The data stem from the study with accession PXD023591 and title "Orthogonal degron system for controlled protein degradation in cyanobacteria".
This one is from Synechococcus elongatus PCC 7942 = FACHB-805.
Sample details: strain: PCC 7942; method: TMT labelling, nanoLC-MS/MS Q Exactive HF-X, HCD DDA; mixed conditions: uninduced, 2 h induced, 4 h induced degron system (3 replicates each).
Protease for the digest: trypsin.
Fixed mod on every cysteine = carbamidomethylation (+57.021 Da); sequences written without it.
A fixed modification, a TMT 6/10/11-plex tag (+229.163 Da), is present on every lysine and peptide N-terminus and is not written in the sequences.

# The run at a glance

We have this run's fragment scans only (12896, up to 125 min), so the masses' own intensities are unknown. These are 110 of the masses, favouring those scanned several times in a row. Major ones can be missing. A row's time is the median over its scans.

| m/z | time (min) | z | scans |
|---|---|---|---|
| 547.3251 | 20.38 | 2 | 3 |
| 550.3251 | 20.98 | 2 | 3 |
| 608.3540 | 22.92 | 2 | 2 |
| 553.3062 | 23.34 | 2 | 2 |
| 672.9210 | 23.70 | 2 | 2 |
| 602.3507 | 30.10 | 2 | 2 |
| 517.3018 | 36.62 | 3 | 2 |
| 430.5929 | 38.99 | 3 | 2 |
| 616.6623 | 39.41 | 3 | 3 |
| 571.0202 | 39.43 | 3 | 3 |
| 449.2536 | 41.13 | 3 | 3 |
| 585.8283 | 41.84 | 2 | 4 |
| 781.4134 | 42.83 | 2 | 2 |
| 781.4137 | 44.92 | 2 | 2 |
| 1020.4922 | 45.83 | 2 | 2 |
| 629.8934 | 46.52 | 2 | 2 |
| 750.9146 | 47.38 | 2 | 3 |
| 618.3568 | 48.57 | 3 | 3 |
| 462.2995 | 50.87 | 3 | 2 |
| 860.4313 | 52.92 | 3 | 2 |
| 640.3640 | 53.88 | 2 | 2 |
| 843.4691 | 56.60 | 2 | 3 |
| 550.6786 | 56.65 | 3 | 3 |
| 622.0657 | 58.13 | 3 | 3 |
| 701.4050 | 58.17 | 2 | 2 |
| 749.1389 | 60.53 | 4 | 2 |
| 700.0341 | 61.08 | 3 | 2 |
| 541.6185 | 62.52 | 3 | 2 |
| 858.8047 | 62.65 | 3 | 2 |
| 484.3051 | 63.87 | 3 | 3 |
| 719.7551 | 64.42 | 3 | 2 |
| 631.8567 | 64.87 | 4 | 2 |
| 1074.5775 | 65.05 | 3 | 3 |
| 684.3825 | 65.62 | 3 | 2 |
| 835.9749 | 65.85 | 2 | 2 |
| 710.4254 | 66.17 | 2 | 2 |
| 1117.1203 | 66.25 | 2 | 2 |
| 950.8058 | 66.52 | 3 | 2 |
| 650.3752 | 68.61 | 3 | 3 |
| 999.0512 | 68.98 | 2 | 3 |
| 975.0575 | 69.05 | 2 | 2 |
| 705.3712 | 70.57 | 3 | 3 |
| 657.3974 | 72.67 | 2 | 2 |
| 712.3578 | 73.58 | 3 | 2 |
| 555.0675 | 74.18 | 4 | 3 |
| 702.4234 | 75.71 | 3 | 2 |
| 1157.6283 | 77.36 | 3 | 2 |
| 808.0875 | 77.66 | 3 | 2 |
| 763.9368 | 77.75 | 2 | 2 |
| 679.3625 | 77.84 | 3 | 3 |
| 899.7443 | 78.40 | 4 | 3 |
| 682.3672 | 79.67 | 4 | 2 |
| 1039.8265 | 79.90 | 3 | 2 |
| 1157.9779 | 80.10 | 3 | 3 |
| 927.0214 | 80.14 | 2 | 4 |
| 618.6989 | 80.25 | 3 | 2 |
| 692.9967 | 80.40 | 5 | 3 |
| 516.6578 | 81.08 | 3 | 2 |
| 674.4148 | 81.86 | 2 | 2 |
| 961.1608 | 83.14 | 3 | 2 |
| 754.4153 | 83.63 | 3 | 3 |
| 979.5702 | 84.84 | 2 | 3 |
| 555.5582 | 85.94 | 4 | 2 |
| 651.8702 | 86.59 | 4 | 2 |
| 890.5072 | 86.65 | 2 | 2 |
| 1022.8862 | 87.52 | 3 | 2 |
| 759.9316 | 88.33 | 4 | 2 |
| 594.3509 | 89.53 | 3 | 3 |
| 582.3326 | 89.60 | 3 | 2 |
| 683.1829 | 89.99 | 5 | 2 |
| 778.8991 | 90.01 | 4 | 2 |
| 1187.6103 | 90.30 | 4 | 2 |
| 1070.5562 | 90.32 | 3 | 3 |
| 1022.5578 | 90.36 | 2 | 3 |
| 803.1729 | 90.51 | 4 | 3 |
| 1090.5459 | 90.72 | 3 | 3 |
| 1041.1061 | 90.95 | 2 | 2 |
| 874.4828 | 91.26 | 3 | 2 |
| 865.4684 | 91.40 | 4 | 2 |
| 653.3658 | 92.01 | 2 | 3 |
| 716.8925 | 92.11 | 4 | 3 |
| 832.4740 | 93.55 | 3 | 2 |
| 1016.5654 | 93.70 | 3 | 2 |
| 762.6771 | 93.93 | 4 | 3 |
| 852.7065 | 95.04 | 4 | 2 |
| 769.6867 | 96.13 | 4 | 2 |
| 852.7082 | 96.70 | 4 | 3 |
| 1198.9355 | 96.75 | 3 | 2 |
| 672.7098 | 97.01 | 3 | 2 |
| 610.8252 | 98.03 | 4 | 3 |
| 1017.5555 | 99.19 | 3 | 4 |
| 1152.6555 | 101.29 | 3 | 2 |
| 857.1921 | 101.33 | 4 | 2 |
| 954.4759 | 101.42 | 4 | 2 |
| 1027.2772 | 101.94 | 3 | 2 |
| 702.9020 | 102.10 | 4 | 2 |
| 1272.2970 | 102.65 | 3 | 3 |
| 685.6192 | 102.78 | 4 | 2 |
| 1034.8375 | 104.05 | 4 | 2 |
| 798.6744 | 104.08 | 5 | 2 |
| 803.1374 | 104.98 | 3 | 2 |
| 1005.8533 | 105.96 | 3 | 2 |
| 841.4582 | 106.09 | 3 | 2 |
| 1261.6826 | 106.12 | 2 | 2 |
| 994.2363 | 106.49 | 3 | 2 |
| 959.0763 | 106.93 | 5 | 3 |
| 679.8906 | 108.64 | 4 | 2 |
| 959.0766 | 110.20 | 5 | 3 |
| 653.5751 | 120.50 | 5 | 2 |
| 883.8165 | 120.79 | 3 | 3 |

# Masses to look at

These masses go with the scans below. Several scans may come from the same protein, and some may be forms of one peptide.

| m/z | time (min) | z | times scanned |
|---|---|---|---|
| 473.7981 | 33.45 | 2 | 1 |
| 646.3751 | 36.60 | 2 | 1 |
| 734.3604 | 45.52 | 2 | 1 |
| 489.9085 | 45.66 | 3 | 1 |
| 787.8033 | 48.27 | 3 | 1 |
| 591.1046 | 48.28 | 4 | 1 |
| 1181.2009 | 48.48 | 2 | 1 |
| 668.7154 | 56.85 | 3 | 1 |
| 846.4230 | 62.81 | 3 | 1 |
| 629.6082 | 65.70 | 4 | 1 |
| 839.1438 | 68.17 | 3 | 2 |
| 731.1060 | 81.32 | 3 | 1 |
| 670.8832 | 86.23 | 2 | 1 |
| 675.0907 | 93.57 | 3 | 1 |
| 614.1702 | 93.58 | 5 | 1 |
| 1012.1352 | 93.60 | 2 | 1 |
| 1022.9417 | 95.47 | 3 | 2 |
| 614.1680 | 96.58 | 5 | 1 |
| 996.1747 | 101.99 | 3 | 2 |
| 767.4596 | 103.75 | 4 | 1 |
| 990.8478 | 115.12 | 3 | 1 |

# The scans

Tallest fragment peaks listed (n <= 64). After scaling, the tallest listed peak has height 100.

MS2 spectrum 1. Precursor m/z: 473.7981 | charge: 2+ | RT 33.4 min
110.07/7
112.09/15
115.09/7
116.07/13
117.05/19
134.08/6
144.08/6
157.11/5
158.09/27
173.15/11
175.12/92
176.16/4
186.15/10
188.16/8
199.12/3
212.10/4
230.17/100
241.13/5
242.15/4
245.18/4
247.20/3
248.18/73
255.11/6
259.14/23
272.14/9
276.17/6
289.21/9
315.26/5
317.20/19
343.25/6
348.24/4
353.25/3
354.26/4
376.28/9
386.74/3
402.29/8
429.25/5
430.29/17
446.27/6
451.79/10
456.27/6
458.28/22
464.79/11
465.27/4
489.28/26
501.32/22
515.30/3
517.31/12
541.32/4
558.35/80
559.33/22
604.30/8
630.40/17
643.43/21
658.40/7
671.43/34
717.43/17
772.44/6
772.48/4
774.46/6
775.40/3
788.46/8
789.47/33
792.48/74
Assigned peaks: 175.12 y1+ | 276.17 y2+ | 446.27 y4+ | 517.31 y5+ | 630.40 y6+ | 317.20 b1+ | 430.29 b2+ | 501.32 b3+ | 558.35 b4+ | 671.43 b5+ | 772.48 b6+ | 157.11 y1-H2O+ | 158.09 y1-NH3+ | 259.14 y2-NH3+ | 429.25 y4-NH3+ | 289.21 a1+ | 402.29 a2+ | 643.43 a5+ | 464.79 prec-H2O++ | 242.15 int(LAG) | 112.09 imm(R-NH3) | 230.17 whole tag
Possible sequences:
* SLAGLTR [0.99]
Protein: Phosphoglycerate kinase (pgk, Q31P73)

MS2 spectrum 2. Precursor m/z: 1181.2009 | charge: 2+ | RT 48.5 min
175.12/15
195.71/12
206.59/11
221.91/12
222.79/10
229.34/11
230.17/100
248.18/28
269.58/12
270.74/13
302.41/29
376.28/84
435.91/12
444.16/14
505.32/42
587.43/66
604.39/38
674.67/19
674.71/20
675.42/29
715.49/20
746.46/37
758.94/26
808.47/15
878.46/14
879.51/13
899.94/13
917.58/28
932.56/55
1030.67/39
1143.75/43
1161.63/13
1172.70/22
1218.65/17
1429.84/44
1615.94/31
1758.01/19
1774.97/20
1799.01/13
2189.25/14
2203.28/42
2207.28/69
Assigned peaks: 376.28 y1+ | 505.32 y2+ | 604.39 y3+ | 675.42 y4+ | 746.46 y5+ | 932.56 y7+ | 1161.63 y10+ | 1218.65 y11+ | 1774.97 y17+ | 587.43 b1+ | 715.49 b3+ | 917.58 b5+ | 1030.67 b6+ | 1143.75 b7+ | 1429.84 b11+ | 758.94 b12++ | 1615.94 b13+ | 808.47 b13++ | 1758.01 b15+ | 879.51 b15++ | 1172.70 prec-NH3++ | 230.17 whole tag
Possible sequences:
* KGATTIIGGGDSVAAVEK [0.99]
Protein: Phosphoglycerate kinase (pgk, Q31P73)

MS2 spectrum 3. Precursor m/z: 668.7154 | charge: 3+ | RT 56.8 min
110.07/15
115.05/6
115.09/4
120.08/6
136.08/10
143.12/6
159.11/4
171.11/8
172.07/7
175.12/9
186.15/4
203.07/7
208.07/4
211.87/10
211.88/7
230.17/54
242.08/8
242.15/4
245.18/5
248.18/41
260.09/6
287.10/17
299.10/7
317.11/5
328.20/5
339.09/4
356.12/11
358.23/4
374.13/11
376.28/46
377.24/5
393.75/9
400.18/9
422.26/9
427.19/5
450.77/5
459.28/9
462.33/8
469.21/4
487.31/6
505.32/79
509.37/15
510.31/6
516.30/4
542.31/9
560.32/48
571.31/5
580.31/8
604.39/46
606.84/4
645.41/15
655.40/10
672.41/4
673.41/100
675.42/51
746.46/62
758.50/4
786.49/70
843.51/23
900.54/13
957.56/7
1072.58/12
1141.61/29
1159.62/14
Compared with scan 2, this peptide measures about 357.26 Da lighter. Shared peaks include scan 2's y1+, y2+, y3+, y4+ and y5+. Moved by the same mass: that scan's b3+ to 358.23 (b2+ here), b5+ to 560.32 (b4+ here), b6+ to 673.41 (b5+ here), b7+ to 786.49 (b6+ here), b11+ to 1072.58 (b10+ here).
Assigned peaks: 376.28 y1+ | 505.32 y2+ | 604.39 y3+ | 675.42 y4+ | 746.46 y5+ | 358.23 b2+ | 459.28 b3+ | 560.32 b4+ | 673.41 b5+ | 786.49 b6+ | 843.51 b7+ | 900.54 b8+ | 957.56 b9+ | 1072.58 b10+ | 1159.62 b11+ | 487.31 y2-H2O+ | 542.31 b4-H2O+ | 655.40 b5-H2O+ | 1141.61 b11-H2O+ | 645.41 a5+ | 758.50 a6+ | 115.05 int(GG) | 143.12 int(IG-CO) | 171.11 int(IG) | 172.07 int(GGG) | 203.07 int(DS) | 242.08 int(GDS-H2O) | 242.15 int(VAA) | 260.09 int(GDS) | 287.10 int(GGGD) | 317.11 int(GGDS) | 230.17 whole tag
Possible sequences:
* GATTIIGGGDSVAAVEK [0.99]
Protein: Phosphoglycerate kinase (pgk, Q31P73)

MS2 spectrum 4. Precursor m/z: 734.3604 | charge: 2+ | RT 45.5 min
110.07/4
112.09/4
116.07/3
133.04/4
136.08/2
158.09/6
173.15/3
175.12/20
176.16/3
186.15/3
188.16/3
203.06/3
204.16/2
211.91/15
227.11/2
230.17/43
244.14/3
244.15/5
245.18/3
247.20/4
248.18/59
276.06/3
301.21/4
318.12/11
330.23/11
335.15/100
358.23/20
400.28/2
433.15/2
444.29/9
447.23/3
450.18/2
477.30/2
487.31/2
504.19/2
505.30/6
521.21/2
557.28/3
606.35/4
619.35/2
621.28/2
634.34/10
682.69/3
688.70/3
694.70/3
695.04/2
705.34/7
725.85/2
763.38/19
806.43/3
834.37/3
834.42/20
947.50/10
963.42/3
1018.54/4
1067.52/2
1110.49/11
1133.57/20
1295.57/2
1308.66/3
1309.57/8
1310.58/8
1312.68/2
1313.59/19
Assigned peaks: 175.12 y1+ | 335.15 y2+ | 450.18 y3+ | 521.21 y4+ | 705.34 y6+ | 834.37 y7+ | 963.42 y8+ | 1110.49 y9+ | 358.23 b1+ | 505.30 b2+ | 634.34 b3+ | 763.38 b4+ | 834.42 b5+ | 947.50 b6+ | 1018.54 b7+ | 1133.57 b8+ | 158.09 y1-NH3+ | 318.12 y2-NH3+ | 433.15 y3-NH3+ | 504.19 y4-NH3+ | 330.23 a1+ | 477.30 a2+ | 606.35 a3+ | 806.43 a5+ | 725.85 prec-NH3++ | 276.06 int(DC) | 112.09 imm(R-NH3) | 133.04 imm(C(cam)) | 230.17 whole tag
Possible sequences:
* QFEEALADCR [0.99]
Protein: Phosphoglycerate kinase (pgk, Q31P73)

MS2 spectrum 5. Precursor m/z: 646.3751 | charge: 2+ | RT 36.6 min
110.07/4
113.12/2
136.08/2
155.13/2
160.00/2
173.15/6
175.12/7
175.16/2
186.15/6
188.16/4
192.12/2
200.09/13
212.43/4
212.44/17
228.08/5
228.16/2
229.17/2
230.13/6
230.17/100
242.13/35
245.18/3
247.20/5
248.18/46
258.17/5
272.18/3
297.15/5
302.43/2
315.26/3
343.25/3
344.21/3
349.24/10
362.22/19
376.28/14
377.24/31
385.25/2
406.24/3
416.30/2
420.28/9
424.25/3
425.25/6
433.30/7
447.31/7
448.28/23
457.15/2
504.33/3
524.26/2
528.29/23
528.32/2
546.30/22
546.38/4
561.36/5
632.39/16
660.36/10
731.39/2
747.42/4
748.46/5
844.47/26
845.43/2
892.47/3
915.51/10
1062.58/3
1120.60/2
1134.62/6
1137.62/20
Assigned peaks: 376.28 y1+ | 447.31 y2+ | 561.36 y3+ | 632.39 y4+ | 747.42 y5+ | 844.47 y6+ | 915.51 y7+ | 377.24 b1+ | 448.28 b2+ | 660.36 b4+ | 731.39 b5+ | 845.43 b6+ | 349.24 a1+ | 420.28 a2+ | 230.17 whole tag
Possible sequences:
* FAPDANAK [0.99]
Protein: Phosphoglycerate kinase (pgk, Q31P73)

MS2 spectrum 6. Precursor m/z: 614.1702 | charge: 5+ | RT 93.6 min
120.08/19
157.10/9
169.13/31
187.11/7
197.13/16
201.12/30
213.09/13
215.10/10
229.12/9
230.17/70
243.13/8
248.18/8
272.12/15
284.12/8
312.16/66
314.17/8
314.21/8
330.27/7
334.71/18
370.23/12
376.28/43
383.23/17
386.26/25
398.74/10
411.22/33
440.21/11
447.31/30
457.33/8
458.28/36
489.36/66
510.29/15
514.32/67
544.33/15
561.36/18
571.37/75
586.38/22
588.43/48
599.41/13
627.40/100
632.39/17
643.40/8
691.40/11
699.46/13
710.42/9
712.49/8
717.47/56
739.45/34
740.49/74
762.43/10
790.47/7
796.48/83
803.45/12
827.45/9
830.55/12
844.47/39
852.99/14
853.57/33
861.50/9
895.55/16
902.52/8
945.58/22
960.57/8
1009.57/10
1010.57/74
Against scan 5, the neutral mass is about 1775.08 Da heavier. The peaks in common include that scan's y1+, y2+, y3+, y4+ and y6+.
Assigned peaks: 376.28 y1+ | 447.31 y2+ | 561.36 y3+ | 632.39 y4+ | 844.47 y6+ | 710.42 y9++ | 803.45 y11++ | 852.99 y12++ | 902.52 y13++ | 1009.57 y15++ | 386.26 b2+ | 514.32 b3+ | 627.40 b4+ | 740.49 b5+ | 853.57 b6+ | 544.33 y3-NH3+ | 827.45 y6-NH3+ | 599.41 a4+ | 712.49 a5+ | 284.12 int(APD) | 312.16 int(PVD) | 314.17 int(VDV) | 411.22 int(PVDV) | 510.29 int(PVDVV) | 643.40 int(VADK) | 691.40 int(ADKF) | 120.08 imm(F) | 230.17 whole tag
Possible sequences:
* GVQLLLPVDVVVADKFAPDANAK [0.99]
Protein: Phosphoglycerate kinase (pgk, Q31P73)
Likely interfering peptide: LDLPAGVDIEVKL/3 at m/z 614.04, with 458.28 b2+ | 489.36 y2+ | 571.37 b3+ | 588.43 y3+ | 717.47 y4+ | 739.45 b5+ | 796.48 b6+ | 830.55 y5+ | 895.55 b7+ | 945.58 y6+ | 1010.57 b8+

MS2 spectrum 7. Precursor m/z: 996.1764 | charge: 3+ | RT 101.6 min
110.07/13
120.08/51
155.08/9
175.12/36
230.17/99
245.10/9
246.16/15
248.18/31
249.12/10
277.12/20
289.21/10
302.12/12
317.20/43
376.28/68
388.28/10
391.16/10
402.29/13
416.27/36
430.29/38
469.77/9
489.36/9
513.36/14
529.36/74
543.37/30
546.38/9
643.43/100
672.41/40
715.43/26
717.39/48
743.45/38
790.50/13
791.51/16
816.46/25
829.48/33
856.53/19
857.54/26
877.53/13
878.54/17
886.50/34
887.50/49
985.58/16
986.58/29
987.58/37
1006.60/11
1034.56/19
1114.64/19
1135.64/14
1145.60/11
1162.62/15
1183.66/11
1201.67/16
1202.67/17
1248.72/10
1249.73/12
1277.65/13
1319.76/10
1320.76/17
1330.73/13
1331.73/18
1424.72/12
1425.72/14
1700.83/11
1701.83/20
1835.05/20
Assigned peaks: 175.12 y1+ | 246.16 y2+ | 717.39 y7+ | 816.46 y8+ | 887.50 y9+ | 1034.56 y10+ | 1162.62 y11+ | 1277.65 y12+ | 1424.72 y13+ | 1700.83 y15+ | 317.20 b1+ | 416.27 b2+ | 529.36 b3+ | 715.43 b4+ | 829.48 b5+ | 886.50 b6+ | 1145.60 y11-NH3+ | 289.21 a1+ | 388.28 a2+ | 302.12 int(GPM[Oxidation]) | 391.16 int(FDQ) | 120.08 imm(F) | 230.17 whole tag | 1425.72 y13+ isotope | 1701.83 y15+ isotope
Possible sequences:
* SVIWNGPM[Oxidation]GVFEFDQFAVGTEAIAR [0.99]
Protein: Phosphoglycerate kinase (pgk, Q31P73)
Likely interfering peptide: SLLEALEQSFPGIK/2 at m/z 995.59, with 376.28 y1+ | 430.29 b2+ | 489.36 y2+ | 543.37 b3+ | 546.38 y3+ | 643.43 y4+ | 672.41 b4+ | 743.45 b5+ | 790.50 y5+ | 856.53 b6+ | 877.53 y6+ | 985.58 b7+

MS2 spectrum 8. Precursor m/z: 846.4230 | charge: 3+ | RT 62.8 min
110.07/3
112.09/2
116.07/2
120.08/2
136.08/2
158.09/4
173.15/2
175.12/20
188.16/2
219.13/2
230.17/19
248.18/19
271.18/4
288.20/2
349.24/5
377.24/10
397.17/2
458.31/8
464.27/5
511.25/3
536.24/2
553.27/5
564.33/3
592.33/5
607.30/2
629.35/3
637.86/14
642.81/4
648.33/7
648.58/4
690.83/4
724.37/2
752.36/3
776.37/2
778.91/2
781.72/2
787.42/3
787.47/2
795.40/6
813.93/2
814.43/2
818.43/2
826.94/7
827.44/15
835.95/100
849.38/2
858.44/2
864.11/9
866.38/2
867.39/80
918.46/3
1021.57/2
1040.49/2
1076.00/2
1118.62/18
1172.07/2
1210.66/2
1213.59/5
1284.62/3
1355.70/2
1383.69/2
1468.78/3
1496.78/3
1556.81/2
Assigned peaks: 175.12 y1+ | 288.20 y2+ | 458.31 y4+ | 787.47 y7+ | 1021.57 y9+ | 1118.62 y10+ | 637.86 y11++ | 787.42 y14++ | 835.95 y15++ | 377.24 b1+ | 464.27 b2+ | 592.33 b3+ | 752.36 b4+ | 867.39 b5+ | 1040.49 b16++ | 1076.00 b17++ | 158.09 y1-NH3+ | 271.18 y2-NH3+ | 629.35 y11-NH3++ | 1556.81 y14-NH3+ | 778.91 y14-NH3++ | 826.94 y15-H2O++ | 827.44 y15-NH3++ | 849.38 b5-H2O+ | 349.24 a1+ | 564.33 a3+ | 724.37 a4+ | 397.17 int(DPPS) | 553.27 int(PPSDR) | 112.09 imm(R-NH3) | 120.08 imm(F) | 230.17 whole tag
Possible sequences:
* FSQCDPPSDRPSFTVEAVLR [0.99]
Protein: LD-carboxypeptidase (Synpcc7942_1963, Q31LS6)

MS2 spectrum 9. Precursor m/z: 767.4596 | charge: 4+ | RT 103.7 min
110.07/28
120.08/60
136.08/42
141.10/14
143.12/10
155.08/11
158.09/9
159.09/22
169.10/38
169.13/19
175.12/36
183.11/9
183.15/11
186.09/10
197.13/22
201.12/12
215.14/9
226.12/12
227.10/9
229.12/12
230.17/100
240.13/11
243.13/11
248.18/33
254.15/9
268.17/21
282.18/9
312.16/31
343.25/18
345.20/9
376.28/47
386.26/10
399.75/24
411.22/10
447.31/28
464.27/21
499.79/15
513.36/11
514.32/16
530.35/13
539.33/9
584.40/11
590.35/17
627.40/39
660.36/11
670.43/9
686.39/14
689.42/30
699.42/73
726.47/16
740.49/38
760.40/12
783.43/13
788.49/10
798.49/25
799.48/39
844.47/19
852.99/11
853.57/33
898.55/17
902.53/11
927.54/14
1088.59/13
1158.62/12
The same neutral mass as scan 6, in a different charge state, but 10 min later. The peaks in common include scan 6's b4+, b5+, b6+, y1+, y2+, y6+, y12++ and y13++.
Assigned peaks: 376.28 y1+ | 447.31 y2+ | 844.47 y6+ | 852.99 y12++ | 902.53 y13++ | 386.26 b2+ | 514.32 b3+ | 627.40 b4+ | 740.49 b5+ | 853.57 b6+ | 312.16 int(PVD) | 411.22 int(PVDV) | 120.08 imm(F) | 230.17 whole tag
Possible sequences:
* GVQLLLPVDVVVADKFAPDANAK [0.99]
Protein: Phosphoglycerate kinase (pgk, Q31P73)

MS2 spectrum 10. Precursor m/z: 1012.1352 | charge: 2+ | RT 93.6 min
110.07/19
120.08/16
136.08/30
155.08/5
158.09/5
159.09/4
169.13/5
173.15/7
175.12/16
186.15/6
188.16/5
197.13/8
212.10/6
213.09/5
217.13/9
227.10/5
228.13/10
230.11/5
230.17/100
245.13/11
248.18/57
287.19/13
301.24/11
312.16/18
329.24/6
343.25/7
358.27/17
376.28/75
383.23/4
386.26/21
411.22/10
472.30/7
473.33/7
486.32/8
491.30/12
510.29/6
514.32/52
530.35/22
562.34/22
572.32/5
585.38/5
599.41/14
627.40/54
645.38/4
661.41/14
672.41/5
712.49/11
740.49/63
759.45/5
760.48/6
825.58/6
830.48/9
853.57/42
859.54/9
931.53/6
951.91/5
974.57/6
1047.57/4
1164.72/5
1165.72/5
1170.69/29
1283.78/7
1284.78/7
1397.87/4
Against scan 9, the neutral mass is about 1043.55 Da lighter. Shared peaks include scan 9's b2+, b3+, b4+, b5+, b6+ and y1+.
Assigned peaks: 376.28 y1+ | 491.30 y2+ | 562.34 y3+ | 661.41 y4+ | 760.48 y5+ | 859.54 y6+ | 974.57 y7+ | 1170.69 y9+ | 1283.78 y10+ | 287.19 b1+ | 386.26 b2+ | 514.32 b3+ | 627.40 b4+ | 740.49 b5+ | 853.57 b6+ | 1164.72 b9+ | 358.27 a2+ | 486.32 a3+ | 599.41 a4+ | 712.49 a5+ | 825.58 a6+ | 169.13 int(PV-CO) | 197.13 int(PV) | 228.13 int(VQ) | 312.16 int(PVD) | 411.22 int(PVDV) | 510.29 int(PVDVV) | 230.17 whole tag | 1165.72 b9+ isotope | 1284.78 y10+ isotope
Possible sequences:
* GVQLLLPVDVVVADK [0.99]
Protein: Phosphoglycerate kinase (pgk, Q31P73)
Likely interfering peptide: IELSSATQTEINLPFITATQDGPK/3 at m/z 1011.56, with 472.30 b2+ | 473.33 y2+ | 530.35 y3+ | 585.38 b3+ | 645.38 y4+ | 672.41 b4+ | 759.45 b5+ | 830.48 b6+ | 931.53 b7+

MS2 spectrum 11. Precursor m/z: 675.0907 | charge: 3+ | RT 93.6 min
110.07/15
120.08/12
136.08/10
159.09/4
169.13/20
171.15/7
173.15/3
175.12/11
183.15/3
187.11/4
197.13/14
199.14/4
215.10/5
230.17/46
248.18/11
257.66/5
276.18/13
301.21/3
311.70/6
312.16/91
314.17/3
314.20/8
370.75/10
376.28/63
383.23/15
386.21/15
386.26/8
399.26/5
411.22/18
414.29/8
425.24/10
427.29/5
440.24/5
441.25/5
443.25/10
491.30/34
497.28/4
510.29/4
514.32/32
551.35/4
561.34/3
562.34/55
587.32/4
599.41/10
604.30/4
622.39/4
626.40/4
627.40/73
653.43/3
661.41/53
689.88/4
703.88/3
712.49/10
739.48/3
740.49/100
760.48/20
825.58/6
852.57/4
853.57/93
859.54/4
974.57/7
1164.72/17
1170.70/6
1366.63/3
Same neutral mass as scan 10, in a different charge state and at about the same time. Shared peaks include that scan's y1+, y2+, y3+, y4+, y5+, y6+, y7+ and y9+.
Assigned peaks: 376.28 y1+ | 491.30 y2+ | 562.34 y3+ | 661.41 y4+ | 760.48 y5+ | 859.54 y6+ | 974.57 y7+ | 1170.70 y9+ | 386.26 b2+ | 514.32 b3+ | 627.40 b4+ | 740.49 b5+ | 853.57 b6+ | 1164.72 b9+ | 599.41 a4+ | 712.49 a5+ | 825.58 a6+ | 169.13 int(PV-CO) | 171.15 int(VV-CO) | 187.11 int(VD-CO) | 197.13 int(PV) | 199.14 int(VV) | 215.10 int(VD) | 312.16 int(PVD) | 314.17 int(VDV) | 411.22 int(PVDV) | 425.24 int(LPVD) | 510.29 int(PVDVV) | 230.17 whole tag
Possible sequences:
* GVQLLLPVDVVVADK [0.99]
Protein: Phosphoglycerate kinase (pgk, Q31P73)

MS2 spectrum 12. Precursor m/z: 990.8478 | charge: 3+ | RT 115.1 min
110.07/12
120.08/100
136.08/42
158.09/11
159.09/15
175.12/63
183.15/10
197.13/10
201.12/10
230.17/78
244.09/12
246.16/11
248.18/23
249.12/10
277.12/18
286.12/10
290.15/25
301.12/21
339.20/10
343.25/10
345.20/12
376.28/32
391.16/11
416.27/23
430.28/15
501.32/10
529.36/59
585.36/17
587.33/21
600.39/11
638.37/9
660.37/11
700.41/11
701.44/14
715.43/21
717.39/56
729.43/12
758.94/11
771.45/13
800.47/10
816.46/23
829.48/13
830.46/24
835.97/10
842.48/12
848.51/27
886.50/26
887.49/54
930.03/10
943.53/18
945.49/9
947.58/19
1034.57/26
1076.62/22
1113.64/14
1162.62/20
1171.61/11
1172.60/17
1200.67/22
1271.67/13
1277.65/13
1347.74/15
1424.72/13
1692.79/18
Compared with scan 7, the neutral mass is about 15.99 Da lighter. Shared peaks include that scan's y2+, y7+, y8+, y9+, y10+, y11+, y12+ and y13+.
Assigned peaks: 175.12 y1+ | 246.16 y2+ | 430.28 y4+ | 660.37 y6+ | 717.39 y7+ | 816.46 y8+ | 887.49 y9+ | 1034.57 y10+ | 1162.62 y11+ | 1277.65 y12+ | 1424.72 y13+ | 416.27 b2+ | 529.36 b3+ | 715.43 b4+ | 829.48 b5+ | 886.50 b6+ | 1171.61 b9+ | 158.09 y1-NH3+ | 244.09 int(DQ) | 249.12 int(FE-CO) | 277.12 int(FE) | 286.12 int(GPM) | 391.16 int(FDQ) | 120.08 imm(F) | 159.09 imm(W) | 230.17 whole tag
Possible sequences:
* SVIWNGPMGVFEFDQFAVGTEAIAR [0.90]
Protein: Phosphoglycerate kinase (pgk, Q31P73)

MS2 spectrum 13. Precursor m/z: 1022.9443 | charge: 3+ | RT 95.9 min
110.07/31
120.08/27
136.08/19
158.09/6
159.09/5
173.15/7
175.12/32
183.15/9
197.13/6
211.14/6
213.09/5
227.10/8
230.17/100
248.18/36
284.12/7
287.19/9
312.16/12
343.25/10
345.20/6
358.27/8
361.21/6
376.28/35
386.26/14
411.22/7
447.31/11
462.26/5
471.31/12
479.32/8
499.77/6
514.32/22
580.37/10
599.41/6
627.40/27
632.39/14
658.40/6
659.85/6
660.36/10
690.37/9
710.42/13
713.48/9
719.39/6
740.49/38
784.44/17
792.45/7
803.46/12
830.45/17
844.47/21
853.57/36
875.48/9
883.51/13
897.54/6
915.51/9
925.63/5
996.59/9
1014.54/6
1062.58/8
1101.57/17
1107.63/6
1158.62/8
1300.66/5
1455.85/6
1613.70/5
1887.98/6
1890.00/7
Same neutral mass as scan 9, in a different charge state, but 8 min earlier. Shared peaks include scan 9's b2+, b3+, b4+, b5+, b6+, y1+, y2+ and y6+.
Assigned peaks: 376.28 y1+ | 447.31 y2+ | 632.39 y4+ | 844.47 y6+ | 915.51 y7+ | 1062.58 y8+ | 710.42 y9++ | 803.46 y11++ | 1107.63 y17++ | 287.19 b1+ | 386.26 b2+ | 514.32 b3+ | 627.40 b4+ | 740.49 b5+ | 853.57 b6+ | 358.27 a2+ | 599.41 a4+ | 284.12 int(APD) | 312.16 int(PVD) | 411.22 int(PVDV) | 120.08 imm(F) | 230.17 whole tag
Possible sequences:
* GVQLLLPVDVVVADKFAPDANAK [0.99]
Protein: Phosphoglycerate kinase (pgk, Q31P73)

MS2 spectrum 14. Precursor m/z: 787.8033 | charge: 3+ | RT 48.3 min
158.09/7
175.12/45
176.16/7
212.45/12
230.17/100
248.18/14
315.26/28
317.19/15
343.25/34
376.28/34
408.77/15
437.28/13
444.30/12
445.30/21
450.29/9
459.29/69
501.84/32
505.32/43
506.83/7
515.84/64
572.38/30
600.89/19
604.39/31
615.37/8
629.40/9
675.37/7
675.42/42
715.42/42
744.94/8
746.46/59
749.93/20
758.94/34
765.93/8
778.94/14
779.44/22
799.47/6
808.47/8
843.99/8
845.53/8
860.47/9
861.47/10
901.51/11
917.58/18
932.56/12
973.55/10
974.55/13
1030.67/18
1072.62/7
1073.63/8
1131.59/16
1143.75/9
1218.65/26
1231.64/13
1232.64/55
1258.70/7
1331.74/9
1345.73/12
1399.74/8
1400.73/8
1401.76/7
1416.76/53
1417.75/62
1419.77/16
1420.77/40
Same neutral mass as scan 2, in a different charge state and at about the same time. Recurring here: that scan's b13++, y1+, y2+, y3+, y4+, y5+, y7+ and y11+.
Assigned peaks: 376.28 y1+ | 505.32 y2+ | 604.39 y3+ | 675.42 y4+ | 746.46 y5+ | 845.53 y6+ | 932.56 y7+ | 1218.65 y11+ | 1331.74 y12+ | 408.77 b4++ | 917.58 b5+ | 459.29 b5++ | 1030.67 b6+ | 515.84 b6++ | 1143.75 b7+ | 572.38 b7++ | 600.89 b8++ | 629.40 b9++ | 715.42 b11++ | 758.94 b12++ | 808.47 b13++ | 843.99 b14++ | 450.29 b5-H2O++ | 506.83 b6-H2O++ | 749.93 b12-H2O++ | 799.47 b13-H2O++ | 230.17 whole tag
Possible sequences:
* KGATTIIGGGDSVAAVEK [0.99]
Protein: Phosphoglycerate kinase (pgk, Q31P73)
Likely interfering peptide: ITGNASSIVANAAR/2 at m/z 787.45, with 175.12 y1+ | 317.19 y3+ | 444.30 b2+ | 615.37 b4+ | 860.47 b7+ | 973.55 b8+ | 1072.62 b9+ | 1231.64 y13+

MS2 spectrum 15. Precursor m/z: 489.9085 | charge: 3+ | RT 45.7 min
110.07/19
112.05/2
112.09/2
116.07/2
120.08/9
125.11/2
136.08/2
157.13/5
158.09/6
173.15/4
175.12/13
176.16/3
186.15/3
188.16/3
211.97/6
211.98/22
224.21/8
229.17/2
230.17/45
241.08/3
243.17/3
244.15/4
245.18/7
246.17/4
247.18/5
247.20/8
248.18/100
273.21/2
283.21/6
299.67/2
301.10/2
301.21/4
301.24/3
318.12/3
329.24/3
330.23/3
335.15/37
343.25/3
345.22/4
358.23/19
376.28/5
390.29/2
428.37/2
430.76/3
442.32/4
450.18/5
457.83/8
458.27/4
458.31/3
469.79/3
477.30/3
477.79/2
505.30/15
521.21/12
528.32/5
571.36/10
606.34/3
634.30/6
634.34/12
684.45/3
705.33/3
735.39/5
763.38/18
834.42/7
Same neutral mass as scan 4, at another charge and at about the same time. Recurring here: scan 4's b3+, b4+, b5+, y1+, y2+, y3+, y4+ and y6+.
Assigned peaks: 175.12 y1+ | 335.15 y2+ | 450.18 y3+ | 521.21 y4+ | 634.30 y5+ | 705.33 y6+ | 358.23 b1+ | 505.30 b2+ | 634.34 b3+ | 763.38 b4+ | 834.42 b5+ | 158.09 y1-NH3+ | 318.12 y2-NH3+ | 330.23 a1+ | 477.30 a2+ | 606.34 a3+ | 735.39 a4+ | 112.09 imm(R-NH3) | 120.08 imm(F) | 230.17 whole tag
Possible sequences:
* QFEEALADCR [0.99]
Protein: Phosphoglycerate kinase (pgk, Q31P73)

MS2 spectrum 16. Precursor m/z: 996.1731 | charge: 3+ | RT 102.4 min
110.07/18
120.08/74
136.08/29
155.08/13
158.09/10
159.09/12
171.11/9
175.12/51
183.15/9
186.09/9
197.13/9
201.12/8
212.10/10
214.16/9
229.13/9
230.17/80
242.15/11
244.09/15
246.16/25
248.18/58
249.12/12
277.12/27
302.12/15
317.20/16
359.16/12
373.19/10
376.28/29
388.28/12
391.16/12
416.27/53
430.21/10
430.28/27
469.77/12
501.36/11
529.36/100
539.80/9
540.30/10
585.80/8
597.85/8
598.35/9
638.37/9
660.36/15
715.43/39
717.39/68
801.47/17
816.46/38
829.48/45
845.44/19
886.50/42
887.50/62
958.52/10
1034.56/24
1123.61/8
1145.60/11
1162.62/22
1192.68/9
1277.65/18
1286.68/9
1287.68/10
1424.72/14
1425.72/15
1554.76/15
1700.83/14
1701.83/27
The same precursor as scan 7. Recurring here: scan 7's y7+, y8+, y9+, y10+, y11+, y12+, y13+ and y15+.
Assigned peaks: 175.12 y1+ | 246.16 y2+ | 430.28 y4+ | 660.36 y6+ | 717.39 y7+ | 816.46 y8+ | 887.50 y9+ | 1034.56 y10+ | 1162.62 y11+ | 1277.65 y12+ | 1424.72 y13+ | 1700.83 y15+ | 317.20 b1+ | 416.27 b2+ | 529.36 b3+ | 715.43 b4+ | 829.48 b5+ | 886.50 b6+ | 1286.68 b10+ | 158.09 y1-NH3+ | 229.13 y2-NH3+ | 1145.60 y11-NH3+ | 1123.61 b9-CH4SO+ | 388.28 a2+ | 501.36 a3+ | 155.08 int(GP) | 171.11 int(AV) | 244.09 int(DQ) | 249.12 int(FE-CO) | 277.12 int(FE) | 302.12 int(GPM[Oxidation]) | 359.16 int(GTEA) | 391.16 int(FDQ) | 120.08 imm(F) | 159.09 imm(W) | 230.17 whole tag | 1287.68 b10+ isotope | 1425.72 y13+ isotope | 1701.83 y15+ isotope
Possible sequences:
* SVIWNGPM[Oxidation]GVFEFDQFAVGTEAIAR [0.99]
Protein: Phosphoglycerate kinase (pgk, Q31P73)

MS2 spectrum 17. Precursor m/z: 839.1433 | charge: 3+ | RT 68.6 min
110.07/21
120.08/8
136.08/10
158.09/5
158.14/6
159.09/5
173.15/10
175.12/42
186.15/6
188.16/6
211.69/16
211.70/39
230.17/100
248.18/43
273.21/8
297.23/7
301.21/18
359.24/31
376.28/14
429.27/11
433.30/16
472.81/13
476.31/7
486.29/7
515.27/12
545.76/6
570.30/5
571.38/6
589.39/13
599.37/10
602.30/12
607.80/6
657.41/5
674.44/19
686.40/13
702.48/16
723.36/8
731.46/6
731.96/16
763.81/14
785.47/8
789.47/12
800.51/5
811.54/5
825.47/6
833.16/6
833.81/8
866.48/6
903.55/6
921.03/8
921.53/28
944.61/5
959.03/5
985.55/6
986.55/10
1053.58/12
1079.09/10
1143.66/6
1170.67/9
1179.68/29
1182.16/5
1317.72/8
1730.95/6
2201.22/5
Assigned peaks: 175.12 y1+ | 359.24 y3+ | 944.61 y6+ | 472.81 y6++ | 1317.72 y9+ | 1730.95 y14+ | 959.03 y16++ | 301.21 b1+ | 429.27 b2+ | 486.29 b3+ | 599.37 b4+ | 686.40 b5+ | 785.47 b6+ | 986.55 b9+ | 1079.09 b17++ | 158.09 y1-NH3+ | 1170.67 y8-H2O+ | 825.47 b7-NH3+ | 273.21 a1+ | 571.38 a4+ | 230.17 whole tag
Possible sequences:
* AQGLSVGGSLVEEDKLDLAR [0.99]
Protein: Phosphoglycerate kinase (pgk, Q31P73)

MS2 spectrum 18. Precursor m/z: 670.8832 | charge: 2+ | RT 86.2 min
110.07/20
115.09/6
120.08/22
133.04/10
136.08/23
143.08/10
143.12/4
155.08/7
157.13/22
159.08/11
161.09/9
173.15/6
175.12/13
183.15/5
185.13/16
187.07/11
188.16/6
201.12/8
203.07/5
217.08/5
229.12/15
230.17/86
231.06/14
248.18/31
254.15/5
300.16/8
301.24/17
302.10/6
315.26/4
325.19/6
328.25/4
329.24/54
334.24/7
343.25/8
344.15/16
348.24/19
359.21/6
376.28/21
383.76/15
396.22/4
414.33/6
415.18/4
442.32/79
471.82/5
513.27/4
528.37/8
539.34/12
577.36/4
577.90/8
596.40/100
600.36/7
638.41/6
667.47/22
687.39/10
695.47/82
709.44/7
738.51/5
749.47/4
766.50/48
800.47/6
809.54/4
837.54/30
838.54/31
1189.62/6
Assigned peaks: 161.09 y2+ | 329.24 b1+ | 442.32 b2+ | 596.40 b4+ | 695.47 b5+ | 766.50 b6+ | 837.54 b7+ | 143.08 y2-H2O+ | 301.24 a1+ | 414.33 a2+ | 667.47 a5+ | 738.51 a6+ | 809.54 a7+ | 254.15 int(PGV) | 300.16 int(ALD) | 302.10 int(DDA) | 325.19 int(PGVA) | 344.15 int(LDD) | 396.22 int(PGVAA) | 415.18 int(ALDD) | 230.17 whole tag | 838.54 b7+ isotope
Possible sequences:
* VLPGVAALDDAA [0.99]
Protein: Phosphoglycerate kinase (pgk, Q31P73)

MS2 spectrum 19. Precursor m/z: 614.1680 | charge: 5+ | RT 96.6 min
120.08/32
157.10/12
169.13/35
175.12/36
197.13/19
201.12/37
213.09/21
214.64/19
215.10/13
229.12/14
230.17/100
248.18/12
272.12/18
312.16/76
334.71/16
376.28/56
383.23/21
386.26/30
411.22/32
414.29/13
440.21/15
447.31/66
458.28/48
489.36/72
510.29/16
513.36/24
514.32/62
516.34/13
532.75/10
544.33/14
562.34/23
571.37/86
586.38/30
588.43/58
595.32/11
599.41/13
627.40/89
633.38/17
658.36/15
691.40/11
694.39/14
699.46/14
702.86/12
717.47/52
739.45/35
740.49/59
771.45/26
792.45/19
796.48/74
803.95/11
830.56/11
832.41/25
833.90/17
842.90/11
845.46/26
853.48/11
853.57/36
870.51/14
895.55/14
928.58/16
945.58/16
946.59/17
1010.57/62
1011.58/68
Same neutral mass as scan 9, in a different charge state, but 7 min earlier. Shared peaks include scan 9's b2+, b3+, b4+, b5+, b6+, y1+ and y2+.
Assigned peaks: 376.28 y1+ | 447.31 y2+ | 386.26 b2+ | 514.32 b3+ | 627.40 b4+ | 740.49 b5+ | 853.57 b6+ | 544.33 y3-NH3+ | 599.41 a4+ | 312.16 int(PVD) | 411.22 int(PVDV) | 510.29 int(PVDVV) | 691.40 int(ADKF) | 120.08 imm(F) | 230.17 whole tag
Possible sequences:
* GVQLLLPVDVVVADKFAPDANAK [0.90]
Protein: Phosphoglycerate kinase (pgk, Q31P73)
Likely interfering peptide: LDLPAGVDIEVKL/3 at m/z 614.04, with 458.28 b2+ | 489.36 y2+ | 571.37 b3+ | 588.43 y3+ | 717.47 y4+ | 739.45 b5+ | 796.48 b6+ | 830.56 y5+ | 895.55 b7+ | 945.58 y6+ | 1010.57 b8+

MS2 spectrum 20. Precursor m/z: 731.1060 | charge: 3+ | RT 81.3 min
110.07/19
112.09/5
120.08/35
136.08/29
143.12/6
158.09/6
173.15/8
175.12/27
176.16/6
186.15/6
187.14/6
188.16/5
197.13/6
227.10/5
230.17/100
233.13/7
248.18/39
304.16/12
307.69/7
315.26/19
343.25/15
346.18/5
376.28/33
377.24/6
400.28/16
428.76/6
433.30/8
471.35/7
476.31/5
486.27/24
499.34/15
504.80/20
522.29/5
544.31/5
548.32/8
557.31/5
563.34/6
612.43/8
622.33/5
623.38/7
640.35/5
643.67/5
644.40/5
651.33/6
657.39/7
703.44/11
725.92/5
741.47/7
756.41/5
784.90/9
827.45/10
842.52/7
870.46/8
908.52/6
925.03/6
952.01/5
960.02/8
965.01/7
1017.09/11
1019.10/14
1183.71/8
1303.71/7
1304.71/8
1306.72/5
Assigned peaks: 376.28 y1+ | 651.33 y3+ | 504.80 y4++ | 725.92 y8++ | 925.03 y12++ | 343.25 b1+ | 400.28 b2+ | 499.34 b3+ | 612.43 b4+ | 741.47 b5+ | 842.52 b6+ | 1183.71 b9+ | 908.52 b12++ | 315.26 a1+ | 471.35 a3+ | 230.17 whole tag
Possible sequences:
* IGVIETLLDKCDK [0.99]
Protein: Phosphoglycerate kinase (pgk, Q31P73)

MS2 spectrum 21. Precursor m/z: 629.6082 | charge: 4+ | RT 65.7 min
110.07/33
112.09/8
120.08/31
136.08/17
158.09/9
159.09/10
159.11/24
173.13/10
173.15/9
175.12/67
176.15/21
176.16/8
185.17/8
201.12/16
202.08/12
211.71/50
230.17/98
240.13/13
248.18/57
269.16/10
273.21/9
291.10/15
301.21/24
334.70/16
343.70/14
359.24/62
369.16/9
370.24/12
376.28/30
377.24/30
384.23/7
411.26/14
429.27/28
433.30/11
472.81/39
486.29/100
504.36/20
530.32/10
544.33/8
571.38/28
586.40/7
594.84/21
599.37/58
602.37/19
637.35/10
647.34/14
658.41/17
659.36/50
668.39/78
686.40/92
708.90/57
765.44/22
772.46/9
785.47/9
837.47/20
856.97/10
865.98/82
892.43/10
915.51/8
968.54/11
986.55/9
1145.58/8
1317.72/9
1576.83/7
The same neutral mass as scan 17, at another charge, but 3 min earlier. Shared peaks include that scan's b4+, b5+, b6+, b9+, y1+, y3+, y6++ and y9+.
Assigned peaks: 175.12 y1+ | 359.24 y3+ | 472.81 y6++ | 530.32 y7++ | 594.84 y8++ | 1317.72 y9+ | 659.36 y9++ | 708.90 y10++ | 765.44 y11++ | 837.47 y13++ | 865.98 y14++ | 915.51 y15++ | 301.21 b1+ | 429.27 b2+ | 486.29 b3+ | 599.37 b4+ | 686.40 b5+ | 785.47 b6+ | 986.55 b9+ | 158.09 y1-NH3+ | 856.97 y14-H2O++ | 668.39 b5-H2O+ | 968.54 b9-H2O+ | 273.21 a1+ | 571.38 a4+ | 658.41 a5+ | 173.13 int(LS-CO) | 201.12 int(LS) | 202.08 int(GGS) | 112.09 imm(R-NH3) | 230.17 whole tag
Possible sequences:
* AQGLSVGGSLVEEDKLDLAR [0.99]
Protein: Phosphoglycerate kinase (pgk, Q31P73)

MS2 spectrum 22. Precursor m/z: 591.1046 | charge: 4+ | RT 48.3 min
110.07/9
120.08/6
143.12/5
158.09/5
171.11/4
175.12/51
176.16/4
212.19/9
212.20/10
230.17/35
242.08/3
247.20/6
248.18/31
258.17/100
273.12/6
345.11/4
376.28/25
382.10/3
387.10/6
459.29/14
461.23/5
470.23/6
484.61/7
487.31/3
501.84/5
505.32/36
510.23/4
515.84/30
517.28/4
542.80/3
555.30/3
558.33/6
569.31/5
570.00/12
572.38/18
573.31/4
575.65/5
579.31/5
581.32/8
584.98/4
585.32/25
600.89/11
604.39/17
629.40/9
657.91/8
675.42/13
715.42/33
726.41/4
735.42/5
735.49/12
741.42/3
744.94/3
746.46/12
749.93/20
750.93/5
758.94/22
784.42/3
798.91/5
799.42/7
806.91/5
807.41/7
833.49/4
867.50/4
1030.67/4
Same neutral mass as scan 14, in a different charge state and at about the same time. The peaks in common include that scan's b9++, b11++, b12++, y1+, y2+, y3+, y4+ and y5+.
Assigned peaks: 376.28 y1+ | 505.32 y2+ | 604.39 y3+ | 675.42 y4+ | 746.46 y5+ | 581.32 y10++ | 459.29 b5++ | 1030.67 b6+ | 515.84 b6++ | 572.38 b7++ | 600.89 b8++ | 629.40 b9++ | 657.91 b10++ | 715.42 b11++ | 758.94 b12++ | 487.31 y2-H2O+ | 749.93 b12-H2O++ | 230.17 whole tag
Possible sequences:
* KGATTIIGGGDSVAAVEK [0.99]
Protein: Phosphoglycerate kinase (pgk, Q31P73)

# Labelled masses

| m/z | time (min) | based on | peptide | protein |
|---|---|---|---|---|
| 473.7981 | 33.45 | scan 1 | SLAGLTR | pgk |
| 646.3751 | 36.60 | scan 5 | FAPDANAK | pgk |
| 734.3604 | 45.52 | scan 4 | QFEEALADCR | pgk |
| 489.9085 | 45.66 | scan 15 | QFEEALADCR | pgk |
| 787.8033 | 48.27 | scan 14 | KGATTIIGGGDSVAAVEK | pgk |
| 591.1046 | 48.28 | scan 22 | KGATTIIGGGDSVAAVEK | pgk |
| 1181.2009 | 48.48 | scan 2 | KGATTIIGGGDSVAAVEK | pgk |
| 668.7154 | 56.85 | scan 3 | GATTIIGGGDSVAAVEK | pgk |
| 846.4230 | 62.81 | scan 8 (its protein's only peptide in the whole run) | FSQCDPPSDRPSFTVEAVLR | LD-carboxypeptidase (Q31LS6) (rests on one peptide) |
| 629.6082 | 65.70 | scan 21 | AQGLSVGGSLVEEDKLDLAR | pgk |
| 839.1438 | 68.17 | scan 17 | AQGLSVGGSLVEEDKLDLAR | pgk |
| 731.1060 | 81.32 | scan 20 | IGVIETLLDKCDK | pgk |
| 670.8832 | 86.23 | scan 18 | VLPGVAALDDAA | pgk |
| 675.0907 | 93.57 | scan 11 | GVQLLLPVDVVVADK | pgk |
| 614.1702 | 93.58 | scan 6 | GVQLLLPVDVVVADKFAPDANAK | pgk |
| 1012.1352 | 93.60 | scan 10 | GVQLLLPVDVVVADK | pgk |
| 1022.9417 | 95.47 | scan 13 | GVQLLLPVDVVVADKFAPDANAK | pgk |
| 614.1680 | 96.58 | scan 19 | GVQLLLPVDVVVADKFAPDANAK | pgk |
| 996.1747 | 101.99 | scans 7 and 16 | SVIWNGPM[Oxidation]GVFEFDQFAVGTEAIAR | pgk |
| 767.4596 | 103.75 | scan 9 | GVQLLLPVDVVVADKFAPDANAK | pgk |
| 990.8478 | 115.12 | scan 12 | SVIWNGPMGVFEFDQFAVGTEAIAR | pgk |

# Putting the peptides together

- Scans 1, 2, 3, 4, 5, 6, 7, 9, 10, 11, 12, 13, 14, 15, 16, 17, 18, 19, 20, 21 and 22: 11 peptides of Phosphoglycerate kinase (pgk, Q31P73). These scans cover residues 207-219, 233-252, 262-284, 307-366 and 391-402 of its 402 residues.